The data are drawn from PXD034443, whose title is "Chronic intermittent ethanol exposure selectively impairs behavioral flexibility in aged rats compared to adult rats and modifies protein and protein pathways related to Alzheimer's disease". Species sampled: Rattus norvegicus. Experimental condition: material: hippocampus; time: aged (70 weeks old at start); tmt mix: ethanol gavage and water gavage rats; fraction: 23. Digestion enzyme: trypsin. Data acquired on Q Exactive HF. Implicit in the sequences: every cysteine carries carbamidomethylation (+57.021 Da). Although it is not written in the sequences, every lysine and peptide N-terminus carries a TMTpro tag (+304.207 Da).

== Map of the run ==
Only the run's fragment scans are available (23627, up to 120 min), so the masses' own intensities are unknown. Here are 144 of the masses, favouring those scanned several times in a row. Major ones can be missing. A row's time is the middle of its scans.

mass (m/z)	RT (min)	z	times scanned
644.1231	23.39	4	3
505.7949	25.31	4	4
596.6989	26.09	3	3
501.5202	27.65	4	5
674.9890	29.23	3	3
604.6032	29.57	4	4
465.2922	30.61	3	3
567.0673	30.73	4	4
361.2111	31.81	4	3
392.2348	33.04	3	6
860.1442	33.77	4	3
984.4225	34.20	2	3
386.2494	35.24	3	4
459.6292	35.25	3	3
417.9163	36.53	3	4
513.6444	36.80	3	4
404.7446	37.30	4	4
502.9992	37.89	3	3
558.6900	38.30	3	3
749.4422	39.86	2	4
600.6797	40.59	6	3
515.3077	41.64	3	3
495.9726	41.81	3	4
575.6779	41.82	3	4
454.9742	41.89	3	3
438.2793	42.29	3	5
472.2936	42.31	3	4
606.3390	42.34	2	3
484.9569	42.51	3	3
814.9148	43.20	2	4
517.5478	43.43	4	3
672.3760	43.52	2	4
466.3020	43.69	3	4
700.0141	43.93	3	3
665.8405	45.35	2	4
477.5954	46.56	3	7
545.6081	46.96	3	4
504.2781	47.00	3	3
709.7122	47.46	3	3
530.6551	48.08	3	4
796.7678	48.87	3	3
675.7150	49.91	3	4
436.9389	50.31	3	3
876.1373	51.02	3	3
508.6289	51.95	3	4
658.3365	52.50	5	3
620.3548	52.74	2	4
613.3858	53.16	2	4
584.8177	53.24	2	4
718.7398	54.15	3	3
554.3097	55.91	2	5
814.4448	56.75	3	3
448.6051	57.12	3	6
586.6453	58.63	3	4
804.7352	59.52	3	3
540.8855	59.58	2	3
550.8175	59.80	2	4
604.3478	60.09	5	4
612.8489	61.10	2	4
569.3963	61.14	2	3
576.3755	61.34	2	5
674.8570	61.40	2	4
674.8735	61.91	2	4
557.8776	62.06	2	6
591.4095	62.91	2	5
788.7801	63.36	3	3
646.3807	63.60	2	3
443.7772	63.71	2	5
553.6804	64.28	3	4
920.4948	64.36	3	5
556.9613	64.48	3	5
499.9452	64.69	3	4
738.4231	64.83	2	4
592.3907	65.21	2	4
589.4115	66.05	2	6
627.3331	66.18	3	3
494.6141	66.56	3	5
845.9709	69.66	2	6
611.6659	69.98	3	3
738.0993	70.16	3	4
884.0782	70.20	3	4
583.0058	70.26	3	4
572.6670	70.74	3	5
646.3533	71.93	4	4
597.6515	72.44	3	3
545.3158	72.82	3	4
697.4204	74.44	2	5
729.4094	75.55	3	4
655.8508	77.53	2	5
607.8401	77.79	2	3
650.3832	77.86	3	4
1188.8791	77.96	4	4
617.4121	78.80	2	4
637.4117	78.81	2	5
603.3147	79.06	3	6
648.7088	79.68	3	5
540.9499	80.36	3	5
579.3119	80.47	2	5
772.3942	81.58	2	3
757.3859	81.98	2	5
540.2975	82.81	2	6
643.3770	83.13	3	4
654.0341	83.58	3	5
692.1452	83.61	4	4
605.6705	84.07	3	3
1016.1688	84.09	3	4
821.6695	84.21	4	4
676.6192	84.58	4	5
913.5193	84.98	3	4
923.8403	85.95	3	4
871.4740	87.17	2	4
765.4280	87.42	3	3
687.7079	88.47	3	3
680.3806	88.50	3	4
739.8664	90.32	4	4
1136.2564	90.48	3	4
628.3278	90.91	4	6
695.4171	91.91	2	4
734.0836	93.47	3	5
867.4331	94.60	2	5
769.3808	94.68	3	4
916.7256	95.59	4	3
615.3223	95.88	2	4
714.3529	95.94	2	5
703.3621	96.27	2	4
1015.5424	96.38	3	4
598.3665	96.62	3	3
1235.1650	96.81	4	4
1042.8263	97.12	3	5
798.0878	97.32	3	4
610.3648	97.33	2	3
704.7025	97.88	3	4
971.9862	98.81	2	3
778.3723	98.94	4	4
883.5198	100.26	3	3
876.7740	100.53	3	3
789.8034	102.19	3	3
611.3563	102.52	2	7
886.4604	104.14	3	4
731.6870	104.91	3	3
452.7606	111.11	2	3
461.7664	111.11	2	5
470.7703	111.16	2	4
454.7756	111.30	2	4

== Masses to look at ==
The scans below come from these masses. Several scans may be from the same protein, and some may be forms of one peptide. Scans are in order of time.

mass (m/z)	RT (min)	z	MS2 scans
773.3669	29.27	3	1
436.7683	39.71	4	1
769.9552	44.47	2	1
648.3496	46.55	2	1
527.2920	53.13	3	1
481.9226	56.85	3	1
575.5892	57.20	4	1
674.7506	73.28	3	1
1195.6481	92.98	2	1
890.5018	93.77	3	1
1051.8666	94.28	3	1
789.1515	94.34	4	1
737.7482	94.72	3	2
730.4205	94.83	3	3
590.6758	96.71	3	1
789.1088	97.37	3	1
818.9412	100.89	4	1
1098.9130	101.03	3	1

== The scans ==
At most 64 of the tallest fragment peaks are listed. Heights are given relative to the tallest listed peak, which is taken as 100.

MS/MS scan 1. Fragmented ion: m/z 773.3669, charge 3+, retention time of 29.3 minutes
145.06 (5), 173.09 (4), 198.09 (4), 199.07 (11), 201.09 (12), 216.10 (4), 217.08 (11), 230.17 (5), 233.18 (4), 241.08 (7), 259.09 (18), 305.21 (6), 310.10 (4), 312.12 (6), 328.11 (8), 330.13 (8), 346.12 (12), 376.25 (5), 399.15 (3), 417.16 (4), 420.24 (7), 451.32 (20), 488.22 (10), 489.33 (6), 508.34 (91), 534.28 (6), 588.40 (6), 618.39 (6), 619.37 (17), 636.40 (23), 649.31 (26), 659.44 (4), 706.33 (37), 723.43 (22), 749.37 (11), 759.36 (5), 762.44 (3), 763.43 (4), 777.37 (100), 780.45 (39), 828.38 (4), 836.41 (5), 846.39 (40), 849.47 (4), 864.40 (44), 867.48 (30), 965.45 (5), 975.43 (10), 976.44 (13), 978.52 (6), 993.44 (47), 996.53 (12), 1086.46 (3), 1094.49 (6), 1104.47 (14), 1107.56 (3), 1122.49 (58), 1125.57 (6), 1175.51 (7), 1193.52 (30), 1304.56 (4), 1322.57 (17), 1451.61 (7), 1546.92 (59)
Ranked matches:
* DNDGASEEAEESGSQGK	firm, 99%
Explained peaks: 777.37 b5, 508.34 y2, 1122.49 b8, 993.44 b7, 864.40 b6, 846.39 b6-H2O, 780.45 y5, 706.33 b4, 867.48 y6, 1193.52 b9, 649.31 b3, 636.40 y3, 723.43 y4, 451.32 y1, 259.09 int(EE), 1322.57 b10, 619.37 y3-NH3, 1104.47 b8-H2O, 346.12 int(SEE), 996.53 y7, 201.09 int(EA), 199.07 int(SE-H2O), 217.08 int(SE), 749.37 a5, 975.43 b7-H2O, 330.13 int(EEA), 328.11 int(SEE-H2O), 420.24 b1, 241.08 int(EE-H2O), 1451.61 b11, 1175.51 b9-H2O, 618.39 y3-H2O, 978.52 y7-H2O, 1125.57 y8, 312.12 int(EEA-H2O), 534.28 b2, 305.21 cleaved tag, 1094.49 a8, 965.45 a7, 759.36 b5-H2O, 836.41 a6, 145.06 int(SG), 1304.56 b10-H2O, 173.09 int(EA-CO), 763.43 y5-NH3, 216.10 int(SQ), 849.47 y6-H2O, 417.16 int(ASEE), 198.09 int(SQ-H2O), 762.44 y5-H2O, 1107.56 y8-H2O

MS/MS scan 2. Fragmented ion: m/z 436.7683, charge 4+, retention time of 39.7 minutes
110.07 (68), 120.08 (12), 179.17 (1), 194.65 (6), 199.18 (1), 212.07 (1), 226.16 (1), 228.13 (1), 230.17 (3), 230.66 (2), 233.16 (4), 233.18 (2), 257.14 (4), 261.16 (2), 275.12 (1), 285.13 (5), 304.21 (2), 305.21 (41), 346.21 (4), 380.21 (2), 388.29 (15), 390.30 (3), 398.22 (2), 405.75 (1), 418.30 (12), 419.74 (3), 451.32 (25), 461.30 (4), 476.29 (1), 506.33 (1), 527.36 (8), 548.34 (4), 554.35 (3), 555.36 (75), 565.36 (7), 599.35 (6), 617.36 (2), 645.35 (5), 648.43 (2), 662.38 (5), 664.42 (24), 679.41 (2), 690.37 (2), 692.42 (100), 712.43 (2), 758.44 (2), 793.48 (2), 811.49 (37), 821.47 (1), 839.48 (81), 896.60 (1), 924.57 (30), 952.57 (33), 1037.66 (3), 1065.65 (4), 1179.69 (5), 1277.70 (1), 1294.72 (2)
Ranked matches:
* IHHFIINNK	firm, 99%
Explained peaks: 692.42 b3, 839.48 b4, 555.36 b2, 110.07 immonium H, 305.21 cleaved tag, 811.49 a4, 952.57 b5, 924.57 a5, 451.32 y1, 664.42 a3, 418.30 b1, 120.08 immonium F, 527.36 a2, 565.36 y2, 662.38 y3-NH3, 285.13 int(HF), 1179.69 b7, 1065.65 b6, 548.34 y2-NH3, 257.14 int(HF-CO), 233.16 int(FI-CO), 390.30 a1, 1037.66 a6, 679.41 y3, 398.22 int(HFI), 261.16 int(FI), 821.47 b4-H2O, 226.16 y1²⁺, 228.13 int(IN), 275.12 int(HH)

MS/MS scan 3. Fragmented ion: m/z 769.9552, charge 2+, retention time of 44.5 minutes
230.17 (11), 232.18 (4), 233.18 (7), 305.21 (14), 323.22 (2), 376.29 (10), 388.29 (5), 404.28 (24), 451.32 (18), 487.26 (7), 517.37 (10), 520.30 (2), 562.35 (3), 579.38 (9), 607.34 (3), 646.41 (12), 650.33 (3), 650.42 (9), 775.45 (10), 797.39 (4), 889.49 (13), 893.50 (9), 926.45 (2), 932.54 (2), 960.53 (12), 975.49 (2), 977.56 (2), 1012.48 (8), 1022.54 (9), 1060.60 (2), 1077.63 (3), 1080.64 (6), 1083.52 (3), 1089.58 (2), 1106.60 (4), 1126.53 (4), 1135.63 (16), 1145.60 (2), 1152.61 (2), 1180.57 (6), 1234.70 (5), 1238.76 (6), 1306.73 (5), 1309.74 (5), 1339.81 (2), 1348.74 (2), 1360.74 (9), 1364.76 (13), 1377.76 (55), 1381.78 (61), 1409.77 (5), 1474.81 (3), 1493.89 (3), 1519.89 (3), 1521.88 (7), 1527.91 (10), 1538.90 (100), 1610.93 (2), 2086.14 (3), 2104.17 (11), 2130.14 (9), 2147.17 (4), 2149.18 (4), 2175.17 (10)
Ranked matches:
* VLEENAQK	firm, 99%
Explained peaks: 1538.90 p, 404.28 b1, 451.32 y1, 1135.63 y7, 305.21 cleaved tag, 889.49 b5, 646.41 b3, 960.53 b6, 775.45 b4, 517.37 b2, 376.29 a1, 579.38 y2, 650.42 y3, 893.50 y5, 1022.54 y6, 562.35 y2-NH3, 932.54 a6

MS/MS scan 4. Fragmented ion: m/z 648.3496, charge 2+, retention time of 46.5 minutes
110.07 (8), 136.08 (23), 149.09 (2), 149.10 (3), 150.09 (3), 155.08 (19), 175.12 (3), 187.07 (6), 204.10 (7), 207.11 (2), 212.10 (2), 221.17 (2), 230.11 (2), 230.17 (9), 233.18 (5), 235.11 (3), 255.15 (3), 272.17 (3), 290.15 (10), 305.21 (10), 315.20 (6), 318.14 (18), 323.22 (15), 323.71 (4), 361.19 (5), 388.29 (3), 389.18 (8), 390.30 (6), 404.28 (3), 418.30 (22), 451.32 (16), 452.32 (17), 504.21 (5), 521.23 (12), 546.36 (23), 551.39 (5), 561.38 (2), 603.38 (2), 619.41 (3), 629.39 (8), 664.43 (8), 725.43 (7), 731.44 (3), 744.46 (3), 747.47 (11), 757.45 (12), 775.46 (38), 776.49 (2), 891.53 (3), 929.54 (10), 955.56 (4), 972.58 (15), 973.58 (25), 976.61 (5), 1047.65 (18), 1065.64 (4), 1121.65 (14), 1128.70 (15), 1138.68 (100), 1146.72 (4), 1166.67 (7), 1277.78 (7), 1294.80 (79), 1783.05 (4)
Ranked matches:
* IQTQPGYAN	firm, 99%
Explained peaks: 775.46 b4, 546.36 b2, 136.08 immonium Y, 418.30 b1, 318.14 int(PGY), 757.45 b4-H2O, 521.23 y5, 747.47 a4, 929.54 b6, 305.21 cleaved tag, 389.18 int(PGYA), 629.39 b3-H2O, 204.10 y2, 390.30 a1, 187.07 y2-NH3, 504.21 y5-NH3, 619.41 a3

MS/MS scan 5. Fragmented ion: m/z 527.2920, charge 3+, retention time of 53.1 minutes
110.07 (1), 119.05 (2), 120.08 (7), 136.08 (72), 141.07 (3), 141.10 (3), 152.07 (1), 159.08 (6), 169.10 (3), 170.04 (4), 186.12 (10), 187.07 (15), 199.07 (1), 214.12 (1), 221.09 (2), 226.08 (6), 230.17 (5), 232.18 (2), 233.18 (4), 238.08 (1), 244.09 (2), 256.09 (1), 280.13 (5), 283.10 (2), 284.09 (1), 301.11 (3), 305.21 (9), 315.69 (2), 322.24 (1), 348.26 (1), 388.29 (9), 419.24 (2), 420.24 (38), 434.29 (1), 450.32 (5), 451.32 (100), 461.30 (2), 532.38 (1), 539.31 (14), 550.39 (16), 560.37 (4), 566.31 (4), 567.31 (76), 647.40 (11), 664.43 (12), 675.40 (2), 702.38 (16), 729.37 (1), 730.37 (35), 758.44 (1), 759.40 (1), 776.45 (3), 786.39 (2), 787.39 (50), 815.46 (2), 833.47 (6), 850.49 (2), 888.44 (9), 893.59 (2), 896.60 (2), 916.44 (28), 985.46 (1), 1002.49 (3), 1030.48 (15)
Ranked matches:
* DFYGENVK	firm, 99%
Explained peaks: 451.32 y1, 567.31 b2, 136.08 immonium Y, 787.39 b4, 420.24 b1, 730.37 b3, 916.44 b5, 702.38 a3, 550.39 y2, 1030.48 b6, 187.07 int(GE), 539.31 a2, 664.43 y3, 647.40 y3-NH3, 186.12 int(NV-CO), 305.21 cleaved tag, 888.44 a5, 120.08 immonium F, 833.47 y5-NH3, 159.08 int(GE-CO), 226.08 int(EN-H2O), 776.45 y4-NH3, 1002.49 a6, 301.11 int(GEN), 283.10 int(GEN-H2O), 244.09 int(EN), 850.49 y5, 221.09 int(YG), 759.40 a4, 214.12 int(NV), 434.29 y1-NH3, 532.38 y2-H2O

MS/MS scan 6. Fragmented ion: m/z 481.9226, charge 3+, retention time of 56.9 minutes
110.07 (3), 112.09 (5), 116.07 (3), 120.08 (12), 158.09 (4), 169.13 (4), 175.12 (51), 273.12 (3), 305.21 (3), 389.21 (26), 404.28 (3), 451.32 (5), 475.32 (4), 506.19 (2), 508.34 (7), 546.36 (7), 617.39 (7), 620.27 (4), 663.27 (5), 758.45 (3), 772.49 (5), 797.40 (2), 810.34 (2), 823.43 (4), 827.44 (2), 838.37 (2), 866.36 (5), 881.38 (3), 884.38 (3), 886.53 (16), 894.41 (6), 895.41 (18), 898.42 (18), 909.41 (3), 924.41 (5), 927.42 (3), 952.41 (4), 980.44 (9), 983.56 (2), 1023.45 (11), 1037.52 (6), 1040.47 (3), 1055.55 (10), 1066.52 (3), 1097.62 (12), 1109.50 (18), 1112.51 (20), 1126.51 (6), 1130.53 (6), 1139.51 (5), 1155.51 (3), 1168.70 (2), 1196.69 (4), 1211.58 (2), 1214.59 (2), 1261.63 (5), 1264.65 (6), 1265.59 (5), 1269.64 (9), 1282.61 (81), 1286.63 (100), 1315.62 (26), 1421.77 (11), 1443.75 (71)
Ranked matches:
* VAAAFPGDVDR, carrying a sodium ion in place of a proton (+21.982 Da) at an undetermined site	good, 90%
Explained peaks: 1443.75 p, 175.12 y1, 389.21 y3, 120.08 immonium F, 1023.45 y10-NH3, 1055.55 b8, 1269.64 b10, 617.39 b4, 546.36 b3, 1037.52 b8-H2O, 112.09 immonium R-NH3, 663.27 y6-NH3, 475.32 b2, 952.41 y9-NH3, 158.09 y1-NH3, 404.28 b1, 881.38 y8-NH3, 273.12 y2-NH3, 1040.47 y10, 305.21 cleaved tag, 810.34 y7-NH3, 506.19 int(PGD[Cation:Na]VD)

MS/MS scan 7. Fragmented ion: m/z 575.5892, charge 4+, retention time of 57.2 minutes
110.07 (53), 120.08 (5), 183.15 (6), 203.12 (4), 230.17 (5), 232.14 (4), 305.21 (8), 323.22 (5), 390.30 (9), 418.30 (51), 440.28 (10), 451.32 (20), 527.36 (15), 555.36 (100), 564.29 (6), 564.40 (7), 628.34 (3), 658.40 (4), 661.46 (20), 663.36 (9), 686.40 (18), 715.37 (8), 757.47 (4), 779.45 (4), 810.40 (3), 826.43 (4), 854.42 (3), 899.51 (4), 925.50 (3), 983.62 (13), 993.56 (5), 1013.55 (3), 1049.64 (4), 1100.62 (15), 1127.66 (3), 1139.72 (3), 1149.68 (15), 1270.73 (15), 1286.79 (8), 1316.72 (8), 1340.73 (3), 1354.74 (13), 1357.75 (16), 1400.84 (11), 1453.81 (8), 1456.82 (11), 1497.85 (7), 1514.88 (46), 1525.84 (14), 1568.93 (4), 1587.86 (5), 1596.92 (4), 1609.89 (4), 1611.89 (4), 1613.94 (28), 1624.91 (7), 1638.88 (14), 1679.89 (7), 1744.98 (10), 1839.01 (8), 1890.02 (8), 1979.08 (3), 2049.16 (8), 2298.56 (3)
Ranked matches:
* IHMVNNFRPPQPLK	firm, 99%
Explained peaks: 555.36 b2, 110.07 immonium H, 418.30 b1, 1514.88 y10, 1613.94 y11, 661.46 y3, 451.32 y1, 686.40 b3, 527.36 a2, 1638.88 b11, 983.62 y6, 1400.84 y9, 1744.98 y12, 390.30 a1, 305.21 cleaved tag, 1286.79 y8, 1316.72 b8, 564.40 y2, 1497.85 y10-NH3, 120.08 immonium F, 899.51 b5, 1596.92 y11-NH3, 658.40 a3, 1013.55 b6, 1139.72 y7

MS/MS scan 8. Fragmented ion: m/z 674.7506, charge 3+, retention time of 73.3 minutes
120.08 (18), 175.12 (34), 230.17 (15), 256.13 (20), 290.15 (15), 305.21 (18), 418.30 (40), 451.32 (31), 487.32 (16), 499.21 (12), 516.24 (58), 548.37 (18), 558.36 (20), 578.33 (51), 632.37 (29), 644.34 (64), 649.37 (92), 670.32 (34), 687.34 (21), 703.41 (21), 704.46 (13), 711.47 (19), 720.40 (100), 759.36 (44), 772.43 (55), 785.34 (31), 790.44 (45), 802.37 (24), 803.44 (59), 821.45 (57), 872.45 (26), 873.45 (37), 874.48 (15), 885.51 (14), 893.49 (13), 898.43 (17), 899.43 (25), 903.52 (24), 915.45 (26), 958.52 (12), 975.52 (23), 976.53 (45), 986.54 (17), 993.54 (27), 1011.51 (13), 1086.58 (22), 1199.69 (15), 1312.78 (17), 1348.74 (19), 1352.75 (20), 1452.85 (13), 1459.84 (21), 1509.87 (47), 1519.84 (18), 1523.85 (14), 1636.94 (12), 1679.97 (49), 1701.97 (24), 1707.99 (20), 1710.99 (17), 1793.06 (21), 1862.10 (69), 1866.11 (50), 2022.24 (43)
Ranked matches: no peptide assigned
A peptide near this m/z would explain some peaks: VNNASLIGLGYTQSLRPGVK [z=4] - 451.32 y1, 632.37 b3, 703.41 b4, 704.46 y4, 790.44 b5, 903.52 b6, 1452.85 y10, 1509.87 y11, 1679.97 y13, 1793.06 y14

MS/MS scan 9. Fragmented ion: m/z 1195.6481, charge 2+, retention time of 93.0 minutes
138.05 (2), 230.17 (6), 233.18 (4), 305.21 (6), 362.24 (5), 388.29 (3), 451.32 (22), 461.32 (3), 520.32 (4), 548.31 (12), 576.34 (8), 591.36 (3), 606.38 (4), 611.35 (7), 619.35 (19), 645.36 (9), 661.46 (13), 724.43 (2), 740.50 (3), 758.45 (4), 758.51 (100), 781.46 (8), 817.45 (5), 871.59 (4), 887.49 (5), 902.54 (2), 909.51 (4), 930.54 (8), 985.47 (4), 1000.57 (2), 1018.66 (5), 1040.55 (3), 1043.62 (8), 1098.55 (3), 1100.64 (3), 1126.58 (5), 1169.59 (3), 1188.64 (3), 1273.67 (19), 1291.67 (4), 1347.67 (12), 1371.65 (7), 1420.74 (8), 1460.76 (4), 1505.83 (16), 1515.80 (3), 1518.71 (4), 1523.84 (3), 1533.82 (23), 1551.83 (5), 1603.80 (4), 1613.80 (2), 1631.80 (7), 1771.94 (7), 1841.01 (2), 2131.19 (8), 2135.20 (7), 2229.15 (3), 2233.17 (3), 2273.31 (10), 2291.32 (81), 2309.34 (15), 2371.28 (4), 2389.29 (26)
Ranked matches:
* GWAPTLIGYSMQGLCK	firm, 99%
Explained peaks: 451.32 y1, 619.35 b3, 1347.67 y9, 548.31 b2, 645.36 int(PTLIGY), 781.46 y4, 1043.62 b7, 930.54 b6, 611.35 y2, 1771.94 y13, 305.21 cleaved tag, 817.45 b5, 362.24 b1, 520.32 a2, 1460.76 y10, 909.51 y5, 1040.55 y6, 591.36 a3, 1100.64 b8, 902.54 a6, 724.43 y3

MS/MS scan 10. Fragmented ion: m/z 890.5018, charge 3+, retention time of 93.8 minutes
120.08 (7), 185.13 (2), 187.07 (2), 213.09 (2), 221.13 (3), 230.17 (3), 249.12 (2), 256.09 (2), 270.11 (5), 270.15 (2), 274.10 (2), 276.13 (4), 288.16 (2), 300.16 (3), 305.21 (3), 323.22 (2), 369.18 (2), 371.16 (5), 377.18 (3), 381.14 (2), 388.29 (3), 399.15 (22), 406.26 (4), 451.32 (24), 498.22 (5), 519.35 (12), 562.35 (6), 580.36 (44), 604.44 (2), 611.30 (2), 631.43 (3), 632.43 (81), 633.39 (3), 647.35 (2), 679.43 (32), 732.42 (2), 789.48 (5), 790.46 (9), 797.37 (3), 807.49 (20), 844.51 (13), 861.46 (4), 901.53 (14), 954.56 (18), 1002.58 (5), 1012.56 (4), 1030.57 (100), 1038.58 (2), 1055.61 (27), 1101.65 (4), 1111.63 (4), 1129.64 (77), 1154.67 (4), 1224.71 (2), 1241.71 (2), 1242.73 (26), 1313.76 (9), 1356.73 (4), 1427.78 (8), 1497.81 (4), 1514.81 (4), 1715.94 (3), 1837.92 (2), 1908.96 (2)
Ranked matches:
* TILPDGEVIADSVTFQVEK	firm, 99%
Explained peaks: 1030.57 b7, 632.43 b3, 1129.64 b8, 580.36 y2, 679.43 y3, 1055.61 y6, 1242.73 b9, 451.32 y1, 399.15 int(PDGE), 807.49 y4, 954.56 y5, 901.53 b6, 844.51 b5, 519.35 b2, 1313.76 b10, 790.46 y4-NH3, 1427.78 y10, 120.08 immonium F, 562.35 y2-H2O, 270.11 int(PDG), 498.22 int(PDGEV), 789.48 y4-H2O, 1002.58 a7, 1012.56 b7-H2O, 1497.81 b12-H2O, 406.26 b1, 1111.63 b8-H2O, 276.13 int(FQ), 1101.65 a8, 1154.67 y7, 1356.73 y9, 305.21 cleaved tag, 221.13 int(TF-CO), 377.18 int(TFQ), 1715.94 b14, 300.16 int(IAD), 213.09 int(PD), 187.07 int(GE), 611.30 int(PDGEVI), 1038.58 y6-NH3, 604.44 a3, 185.13 int(IA), 256.09 int(ADS-H2O), 288.16 int(SVT), 249.12 int(TF), 274.10 int(ADS), 1241.71 y8, 1224.71 b9-H2O, 270.15 int(SVT-H2O)

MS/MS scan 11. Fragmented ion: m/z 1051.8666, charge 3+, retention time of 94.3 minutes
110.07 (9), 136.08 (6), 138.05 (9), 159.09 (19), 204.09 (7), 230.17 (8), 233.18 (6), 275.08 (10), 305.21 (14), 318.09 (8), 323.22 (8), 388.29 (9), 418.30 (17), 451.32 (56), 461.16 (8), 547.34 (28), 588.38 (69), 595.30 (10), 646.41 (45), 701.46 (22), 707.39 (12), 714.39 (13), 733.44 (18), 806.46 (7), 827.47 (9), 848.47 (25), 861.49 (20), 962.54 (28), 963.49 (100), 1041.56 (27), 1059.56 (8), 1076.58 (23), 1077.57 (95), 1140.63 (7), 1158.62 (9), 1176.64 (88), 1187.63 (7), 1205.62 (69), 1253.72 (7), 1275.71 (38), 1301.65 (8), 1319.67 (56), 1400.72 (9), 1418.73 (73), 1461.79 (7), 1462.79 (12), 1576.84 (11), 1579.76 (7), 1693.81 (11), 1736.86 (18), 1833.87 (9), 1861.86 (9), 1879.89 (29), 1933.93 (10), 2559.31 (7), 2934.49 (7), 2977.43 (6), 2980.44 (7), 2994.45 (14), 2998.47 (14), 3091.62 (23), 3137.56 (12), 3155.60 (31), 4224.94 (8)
Ranked matches:
* LEVSDDLENVCNWVVDTCLHK	firm, 99%
Explained peaks: 963.49 b6, 1077.57 y6, 1176.64 y7, 1418.73 b10, 588.38 y2, 1205.62 b8, 451.32 y1, 1319.67 b9, 646.41 b3, 1275.71 y8, 547.34 b2, 962.54 y5, 848.47 b5, 1076.58 b7, 701.46 y3, 861.49 y4, 159.09 immonium W, 733.44 b4, 418.30 b1, 305.21 cleaved tag, 1462.79 y9 iso1, 275.08 int(CN), 110.07 immonium H, 1400.72 b10-H2O, 1861.86 b13-NH3, 1158.62 y7-H2O, 1301.65 b9-H2O, 318.09 int(SDD), 461.16 int(CNW), 1059.56 y6-H2O, 1461.79 y9

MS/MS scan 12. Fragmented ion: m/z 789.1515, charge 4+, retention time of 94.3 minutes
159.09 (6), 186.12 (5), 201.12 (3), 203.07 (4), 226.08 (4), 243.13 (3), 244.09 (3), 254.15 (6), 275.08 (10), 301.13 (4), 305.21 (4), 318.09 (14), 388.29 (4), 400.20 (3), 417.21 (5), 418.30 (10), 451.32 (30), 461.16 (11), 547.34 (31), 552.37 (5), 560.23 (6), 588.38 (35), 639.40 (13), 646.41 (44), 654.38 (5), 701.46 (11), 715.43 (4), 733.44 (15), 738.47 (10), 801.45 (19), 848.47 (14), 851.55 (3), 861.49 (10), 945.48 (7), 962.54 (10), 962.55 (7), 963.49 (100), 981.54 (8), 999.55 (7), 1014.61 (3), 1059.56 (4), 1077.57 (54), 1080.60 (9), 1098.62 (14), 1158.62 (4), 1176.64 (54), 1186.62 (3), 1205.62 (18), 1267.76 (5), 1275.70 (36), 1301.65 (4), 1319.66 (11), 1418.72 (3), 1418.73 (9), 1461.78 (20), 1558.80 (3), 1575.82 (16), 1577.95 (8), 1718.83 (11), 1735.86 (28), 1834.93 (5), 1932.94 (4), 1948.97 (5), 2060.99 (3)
Same neutral mass as scan 11, in a different charge state and at about the same time. Shared peaks include scan 11's y2, y3, y4, y5, y6, y7, y8 and y9.
Ranked matches:
* LEVSDDLENVCNWVVDTCLHK	firm, 99%
Explained peaks: 963.49 b6, 1077.57 y6, 1176.64 y7, 646.41 b3, 1275.70 y8, 588.38 y2, 547.34 b2, 451.32 y1, 1735.86 y11, 1461.78 y9, 1205.62 b8, 1575.82 y10, 733.44 b4, 318.09 int(SDD), 848.47 b5, 461.16 int(CNW), 1319.66 b9, 701.46 y3, 1718.83 y11-NH3, 861.49 y4, 275.08 int(CN), 962.54 y5, 418.30 b1, 1418.73 b10, 945.48 b6-H2O, 159.09 immonium W, 560.23 int(VCNW), 1948.97 y13, 1834.93 y12, 1301.65 b9-H2O, 1158.62 y7-H2O, 305.21 cleaved tag, 301.13 int(NW), 715.43 b4-H2O, 1059.56 y6-H2O, 203.07 int(SD), 226.08 int(EN-H2O), 244.09 int(EN), 400.20 int(NWV), 1558.80 y10-NH3, 2060.99 y14-NH3, 243.13 int(LE)

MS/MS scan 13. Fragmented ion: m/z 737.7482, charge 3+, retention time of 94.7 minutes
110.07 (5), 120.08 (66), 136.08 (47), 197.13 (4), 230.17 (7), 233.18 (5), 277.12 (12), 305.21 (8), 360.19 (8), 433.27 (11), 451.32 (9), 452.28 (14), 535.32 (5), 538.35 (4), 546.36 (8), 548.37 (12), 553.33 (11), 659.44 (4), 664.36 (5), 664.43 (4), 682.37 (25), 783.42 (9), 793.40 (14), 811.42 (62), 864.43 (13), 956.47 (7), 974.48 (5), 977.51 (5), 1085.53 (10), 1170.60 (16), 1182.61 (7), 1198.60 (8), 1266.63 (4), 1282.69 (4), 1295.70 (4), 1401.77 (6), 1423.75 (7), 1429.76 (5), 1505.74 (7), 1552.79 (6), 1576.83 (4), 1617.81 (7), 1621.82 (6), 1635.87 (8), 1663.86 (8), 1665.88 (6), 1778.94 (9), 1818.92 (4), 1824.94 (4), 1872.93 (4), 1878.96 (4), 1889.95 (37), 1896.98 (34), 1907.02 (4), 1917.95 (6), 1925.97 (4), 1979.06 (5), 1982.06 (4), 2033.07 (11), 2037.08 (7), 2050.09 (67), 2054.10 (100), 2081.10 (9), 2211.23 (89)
Ranked matches: no confident match

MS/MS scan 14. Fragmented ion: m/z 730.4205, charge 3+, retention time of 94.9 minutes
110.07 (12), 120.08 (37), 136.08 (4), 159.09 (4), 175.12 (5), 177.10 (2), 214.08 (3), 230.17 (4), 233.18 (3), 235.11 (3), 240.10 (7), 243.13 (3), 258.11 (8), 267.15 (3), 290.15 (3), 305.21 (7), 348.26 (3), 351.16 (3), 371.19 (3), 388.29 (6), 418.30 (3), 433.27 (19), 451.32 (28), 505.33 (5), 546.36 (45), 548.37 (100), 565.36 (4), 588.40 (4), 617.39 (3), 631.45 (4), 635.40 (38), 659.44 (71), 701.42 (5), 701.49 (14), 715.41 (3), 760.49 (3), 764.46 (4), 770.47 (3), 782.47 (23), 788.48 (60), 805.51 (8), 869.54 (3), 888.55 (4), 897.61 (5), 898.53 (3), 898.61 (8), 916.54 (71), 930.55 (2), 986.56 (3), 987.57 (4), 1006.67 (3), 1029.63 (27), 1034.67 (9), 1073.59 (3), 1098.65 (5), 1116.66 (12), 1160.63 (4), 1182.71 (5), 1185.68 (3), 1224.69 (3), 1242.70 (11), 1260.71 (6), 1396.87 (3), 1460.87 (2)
Ranked matches:
* QIIEQLSSGFFSPK	firm, 99%
Explained peaks: 548.37 y2, 659.44 b3, 916.54 b5, 788.48 b4, 546.36 b2, 635.40 y3, 120.08 immonium F, 451.32 y1, 1029.63 b6, 782.47 y4, 433.27 b1, 1116.66 b7, 1242.70 b9-H2O, 258.11 int(EQ), 240.10 int(EQ-H2O), 305.21 cleaved tag, 1260.71 b9, 1098.65 b7-H2O, 631.45 a3, 1160.63 y8, 888.55 a5, 764.46 y4-H2O, 617.39 y3-H2O, 371.19 int(IEQ), 1073.59 y7, 770.47 b4-H2O, 898.53 b5-H2O, 760.49 a4, 243.13 int(IE), 986.56 y6, 1185.68 b8-H2O, 235.11 int(FS)

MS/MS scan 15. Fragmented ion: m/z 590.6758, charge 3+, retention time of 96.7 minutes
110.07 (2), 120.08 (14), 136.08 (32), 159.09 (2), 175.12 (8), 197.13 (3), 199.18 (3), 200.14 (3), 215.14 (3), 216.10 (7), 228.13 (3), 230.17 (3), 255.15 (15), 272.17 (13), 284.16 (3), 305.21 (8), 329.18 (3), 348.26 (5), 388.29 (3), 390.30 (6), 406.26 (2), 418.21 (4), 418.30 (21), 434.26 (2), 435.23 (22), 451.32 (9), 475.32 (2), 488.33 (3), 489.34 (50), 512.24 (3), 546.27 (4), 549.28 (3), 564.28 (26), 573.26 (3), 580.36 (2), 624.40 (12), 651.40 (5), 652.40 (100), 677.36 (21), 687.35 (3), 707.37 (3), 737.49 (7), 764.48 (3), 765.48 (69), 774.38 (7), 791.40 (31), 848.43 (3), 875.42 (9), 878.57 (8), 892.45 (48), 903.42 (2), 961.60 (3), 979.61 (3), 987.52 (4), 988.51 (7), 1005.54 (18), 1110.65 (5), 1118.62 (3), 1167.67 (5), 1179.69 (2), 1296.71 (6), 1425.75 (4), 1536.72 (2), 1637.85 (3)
Ranked matches:
* IAYLLTNLEYPR	firm, 99%
Explained peaks: 652.40 b3, 765.48 b4, 489.34 b2, 892.45 y7, 136.08 immonium Y, 791.40 y6, 564.28 y4, 435.23 y3, 418.30 b1, 677.36 y5, 1005.54 y8, 255.15 y2-NH3, 272.17 y2, 624.40 a3, 875.42 y7-NH3, 175.12 y1, 878.57 b5, 305.21 cleaved tag, 988.51 y8-NH3, 737.49 a4, 216.10 int(TN), 774.38 y6-NH3, 390.30 a1, 418.21 y3-NH3, 987.52 y8-H2O, 546.27 y4-H2O, 215.14 int(LT), 197.13 int(LT-H2O), 979.61 b6, 329.18 int(LTN), 200.14 int(NL-CO), 228.13 int(NL), 1118.62 y9, 961.60 b6-H2O

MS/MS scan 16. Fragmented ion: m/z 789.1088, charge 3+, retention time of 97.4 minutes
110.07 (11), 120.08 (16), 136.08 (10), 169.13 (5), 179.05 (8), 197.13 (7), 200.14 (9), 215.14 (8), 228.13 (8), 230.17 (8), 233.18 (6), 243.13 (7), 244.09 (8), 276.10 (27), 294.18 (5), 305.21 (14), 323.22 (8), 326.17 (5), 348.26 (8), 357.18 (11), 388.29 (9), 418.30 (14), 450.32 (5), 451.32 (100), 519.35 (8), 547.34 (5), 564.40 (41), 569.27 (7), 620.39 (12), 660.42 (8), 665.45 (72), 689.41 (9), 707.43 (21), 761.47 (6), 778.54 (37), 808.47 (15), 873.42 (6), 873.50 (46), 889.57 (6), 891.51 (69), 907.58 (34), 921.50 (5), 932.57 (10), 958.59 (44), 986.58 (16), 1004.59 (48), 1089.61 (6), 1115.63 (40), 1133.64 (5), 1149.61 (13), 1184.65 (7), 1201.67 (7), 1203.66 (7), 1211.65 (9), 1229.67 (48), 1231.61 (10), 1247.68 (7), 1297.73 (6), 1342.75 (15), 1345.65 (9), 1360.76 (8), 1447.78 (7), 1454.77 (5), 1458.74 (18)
Ranked matches:
* LTTSTT[Phospho]IENIEITIK	firm, 98%
Explained peaks: 451.32 y1, 665.45 y3, 891.51 b6-H3PO4, 1004.59 b7-H3PO4, 564.40 y2, 778.54 y4, 907.58 y5, 707.43 b4, 1458.74 b10, 808.47 b5, 305.21 cleaved tag, 418.30 b1, 620.39 b3, 357.18 int(IEN), 1231.61 b8, 689.41 b4-H2O, 200.14 int(NI-CO), 1345.65 b9, 1360.76 b10-H3PO4, 228.13 int(NI), 519.35 b2, 215.14 int(IT), 244.09 int(EN), 1247.68 b9-H3PO4, 243.13 int(IE), 197.13 int(IT-H2O), 889.57 y5-H2O, 1133.64 b8-H3PO4

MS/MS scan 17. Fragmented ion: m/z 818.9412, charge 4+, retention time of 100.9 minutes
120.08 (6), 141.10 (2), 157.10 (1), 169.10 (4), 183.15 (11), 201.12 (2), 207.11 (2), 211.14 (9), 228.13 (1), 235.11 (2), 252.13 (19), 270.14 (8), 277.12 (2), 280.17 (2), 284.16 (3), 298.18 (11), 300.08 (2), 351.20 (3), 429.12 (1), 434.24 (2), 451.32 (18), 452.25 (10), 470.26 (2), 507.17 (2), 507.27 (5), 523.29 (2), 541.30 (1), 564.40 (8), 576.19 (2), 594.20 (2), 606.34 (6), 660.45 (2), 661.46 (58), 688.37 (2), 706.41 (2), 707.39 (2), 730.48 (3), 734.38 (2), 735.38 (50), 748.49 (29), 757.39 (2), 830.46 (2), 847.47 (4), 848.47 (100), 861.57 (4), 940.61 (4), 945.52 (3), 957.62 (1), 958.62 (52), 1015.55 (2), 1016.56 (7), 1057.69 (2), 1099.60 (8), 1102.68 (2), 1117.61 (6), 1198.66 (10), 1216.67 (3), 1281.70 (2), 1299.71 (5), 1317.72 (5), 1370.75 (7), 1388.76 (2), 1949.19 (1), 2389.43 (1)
Ranked matches:
* SDVEIPATVTAFSFEDDSVPLSPLK	firm, 99%
Explained peaks: 848.47 b5, 661.46 y3, 958.62 y6, 735.38 b4, 748.49 y4, 252.13 int(PAT-H2O), 451.32 y1, 183.15 int(IP-CO), 298.18 int(PLS), 1198.66 b9-H2O, 211.14 int(IP), 564.40 y2, 1099.60 b8-H2O, 270.14 int(PAT), 1016.56 b7, 1370.75 b11-H2O, 1117.61 b8, 606.34 b3, 120.08 immonium F, 1299.71 b10-H2O, 1317.72 b10, 507.27 b2, 169.10 int(PA), 861.57 y5, 940.61 y6-H2O, 730.48 y4-H2O, 1216.67 b9, 945.52 b6, 284.16 int(SVP), 141.10 int(PA-CO), 707.39 a4, 201.12 int(TV), 235.11 int(FS), 277.12 int(FE), 470.26 int(PATVT), 507.17 int(FEDD), 280.17 int(PLS-H2O), 830.46 b5-H2O, 1388.76 b11, 207.11 int(FS-CO), 1057.69 y7, 541.30 int(PATVTA)

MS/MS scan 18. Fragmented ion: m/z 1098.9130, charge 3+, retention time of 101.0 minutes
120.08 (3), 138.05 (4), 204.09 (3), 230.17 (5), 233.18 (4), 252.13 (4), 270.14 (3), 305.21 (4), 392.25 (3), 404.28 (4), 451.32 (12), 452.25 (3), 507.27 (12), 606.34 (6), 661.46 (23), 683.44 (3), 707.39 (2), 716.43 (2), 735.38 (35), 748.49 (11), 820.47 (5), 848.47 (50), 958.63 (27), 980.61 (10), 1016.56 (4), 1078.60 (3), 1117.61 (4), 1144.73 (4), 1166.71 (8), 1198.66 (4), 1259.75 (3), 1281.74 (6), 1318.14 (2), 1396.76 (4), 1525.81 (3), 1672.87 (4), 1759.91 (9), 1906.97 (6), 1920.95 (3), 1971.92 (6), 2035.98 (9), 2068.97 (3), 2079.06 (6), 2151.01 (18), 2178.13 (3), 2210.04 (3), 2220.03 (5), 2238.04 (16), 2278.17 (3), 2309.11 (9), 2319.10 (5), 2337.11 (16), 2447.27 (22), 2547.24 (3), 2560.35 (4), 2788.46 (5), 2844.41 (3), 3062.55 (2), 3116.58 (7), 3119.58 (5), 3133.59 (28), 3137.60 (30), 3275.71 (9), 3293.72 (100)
Compared with scan 17, the neutral mass is about 21.98 Da heavier. Shared peaks include that scan's b4, b5, b7, b8, y1, y3, y4 and y6.
Ranked matches:
* SDVEIPATVTAFSFEDDSVPLSPLK plus a sodium ion in place of a proton (+21.982 Da), site not determined	good, 90%
Explained peaks: 848.47 b5, 735.38 b4, 958.63 y6, 661.46 y3, 2447.27 y20, 2151.01 b17, 2238.04 b18, 2337.11 b19, 451.32 y1, 507.27 b2, 748.49 y4, 2035.98 b16, 2309.11 a19, 1759.91 y13, 1906.97 y14, 2079.06 y16, 606.34 b3, 820.47 a5, 2319.10 b19-H2O, 2788.46 y23, 2220.03 b18-H2O, 1672.87 y12, 1396.76 y10, 1144.73 y8, 252.13 int(PAT-H2O), 1198.66 b9-H2O, 2560.35 y21, 1016.56 b7, 305.21 cleaved tag, 1117.61 b8, 2547.24 b21, 1525.81 y11, 270.14 int(PAT), 120.08 immonium F, 392.25 b1, 2210.04 a18, 1259.75 y9, 2844.41 b24, 2178.13 y17, 707.39 a4

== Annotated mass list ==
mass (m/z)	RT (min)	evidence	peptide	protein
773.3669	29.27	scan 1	DNDGASEEAEESGSQGK	Ppm1b
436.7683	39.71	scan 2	IHHFIINNK	Ano3
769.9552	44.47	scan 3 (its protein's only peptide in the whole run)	VLEENAQK	Vps39 (rests on one peptide)
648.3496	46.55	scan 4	IQTQPGYAN	Slc25a3
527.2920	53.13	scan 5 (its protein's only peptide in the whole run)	DFYGENVK	Aldh3a2 (rests on one peptide)
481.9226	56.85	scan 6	VAAAFPGDVDR with a sodium ion in place of a proton (+21.982 Da); the site is not settled	Pygm
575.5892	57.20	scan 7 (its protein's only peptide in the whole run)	IHMVNNFRPPQPLK	Car7 (rests on one peptide)
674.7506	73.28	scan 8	unlabelled	-
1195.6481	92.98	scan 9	GWAPTLIGYSMQGLCK	Slc25a3
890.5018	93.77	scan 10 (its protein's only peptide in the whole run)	TILPDGEVIADSVTFQVEK	Mug1 (rests on one peptide)
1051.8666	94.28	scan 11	LEVSDDLENVCNWVVDTCLHK	Ppm1b
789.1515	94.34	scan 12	LEVSDDLENVCNWVVDTCLHK	Ppm1b
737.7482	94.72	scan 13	unlabelled	-
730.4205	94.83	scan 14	QIIEQLSSGFFSPK	Pygm
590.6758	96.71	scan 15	IAYLLTNLEYPR	Ano3
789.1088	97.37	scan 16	LTTSTT[Phospho]IENIEITIK	Add3
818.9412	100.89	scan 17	SDVEIPATVTAFSFEDDSVPLSPLK	Add3
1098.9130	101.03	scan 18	SDVEIPATVTAFSFEDDSVPLSPLK and a sodium ion in place of a proton (+21.982 Da), position not fixed by the fragments	Add3

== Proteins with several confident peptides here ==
- Scans 1, 11 and 12: 2 peptides of protein-serine/threonine phosphatase (Ppm1b, A0A0G2K7Q5). These scans cover residues 294-314 and 394-410 of its 484 residues.
- Scans 2 and 15: 2 peptides of Anoctamin (Ano3, F1M0A0). These scans cover residues 288-296 and 617-628 of its 981 residues.
- Scans 4 and 9: 2 peptides of Solute carrier family 25 member 3 (Slc25a3, P16036). These scans cover residues 116-131 and 184-192 of its 356 residues.
- Scans 6 and 14: 2 peptides of Glycogen phosphorylase, muscle form (Pygm, P09812). These scans cover residues 415-425 and 741-754 of its 842 residues.
- Scans 16, 17 and 18: 2 peptides of Gamma-adducin (Add3, Q62847). These scans cover residues 402-426 and 648-662 of its 705 residues.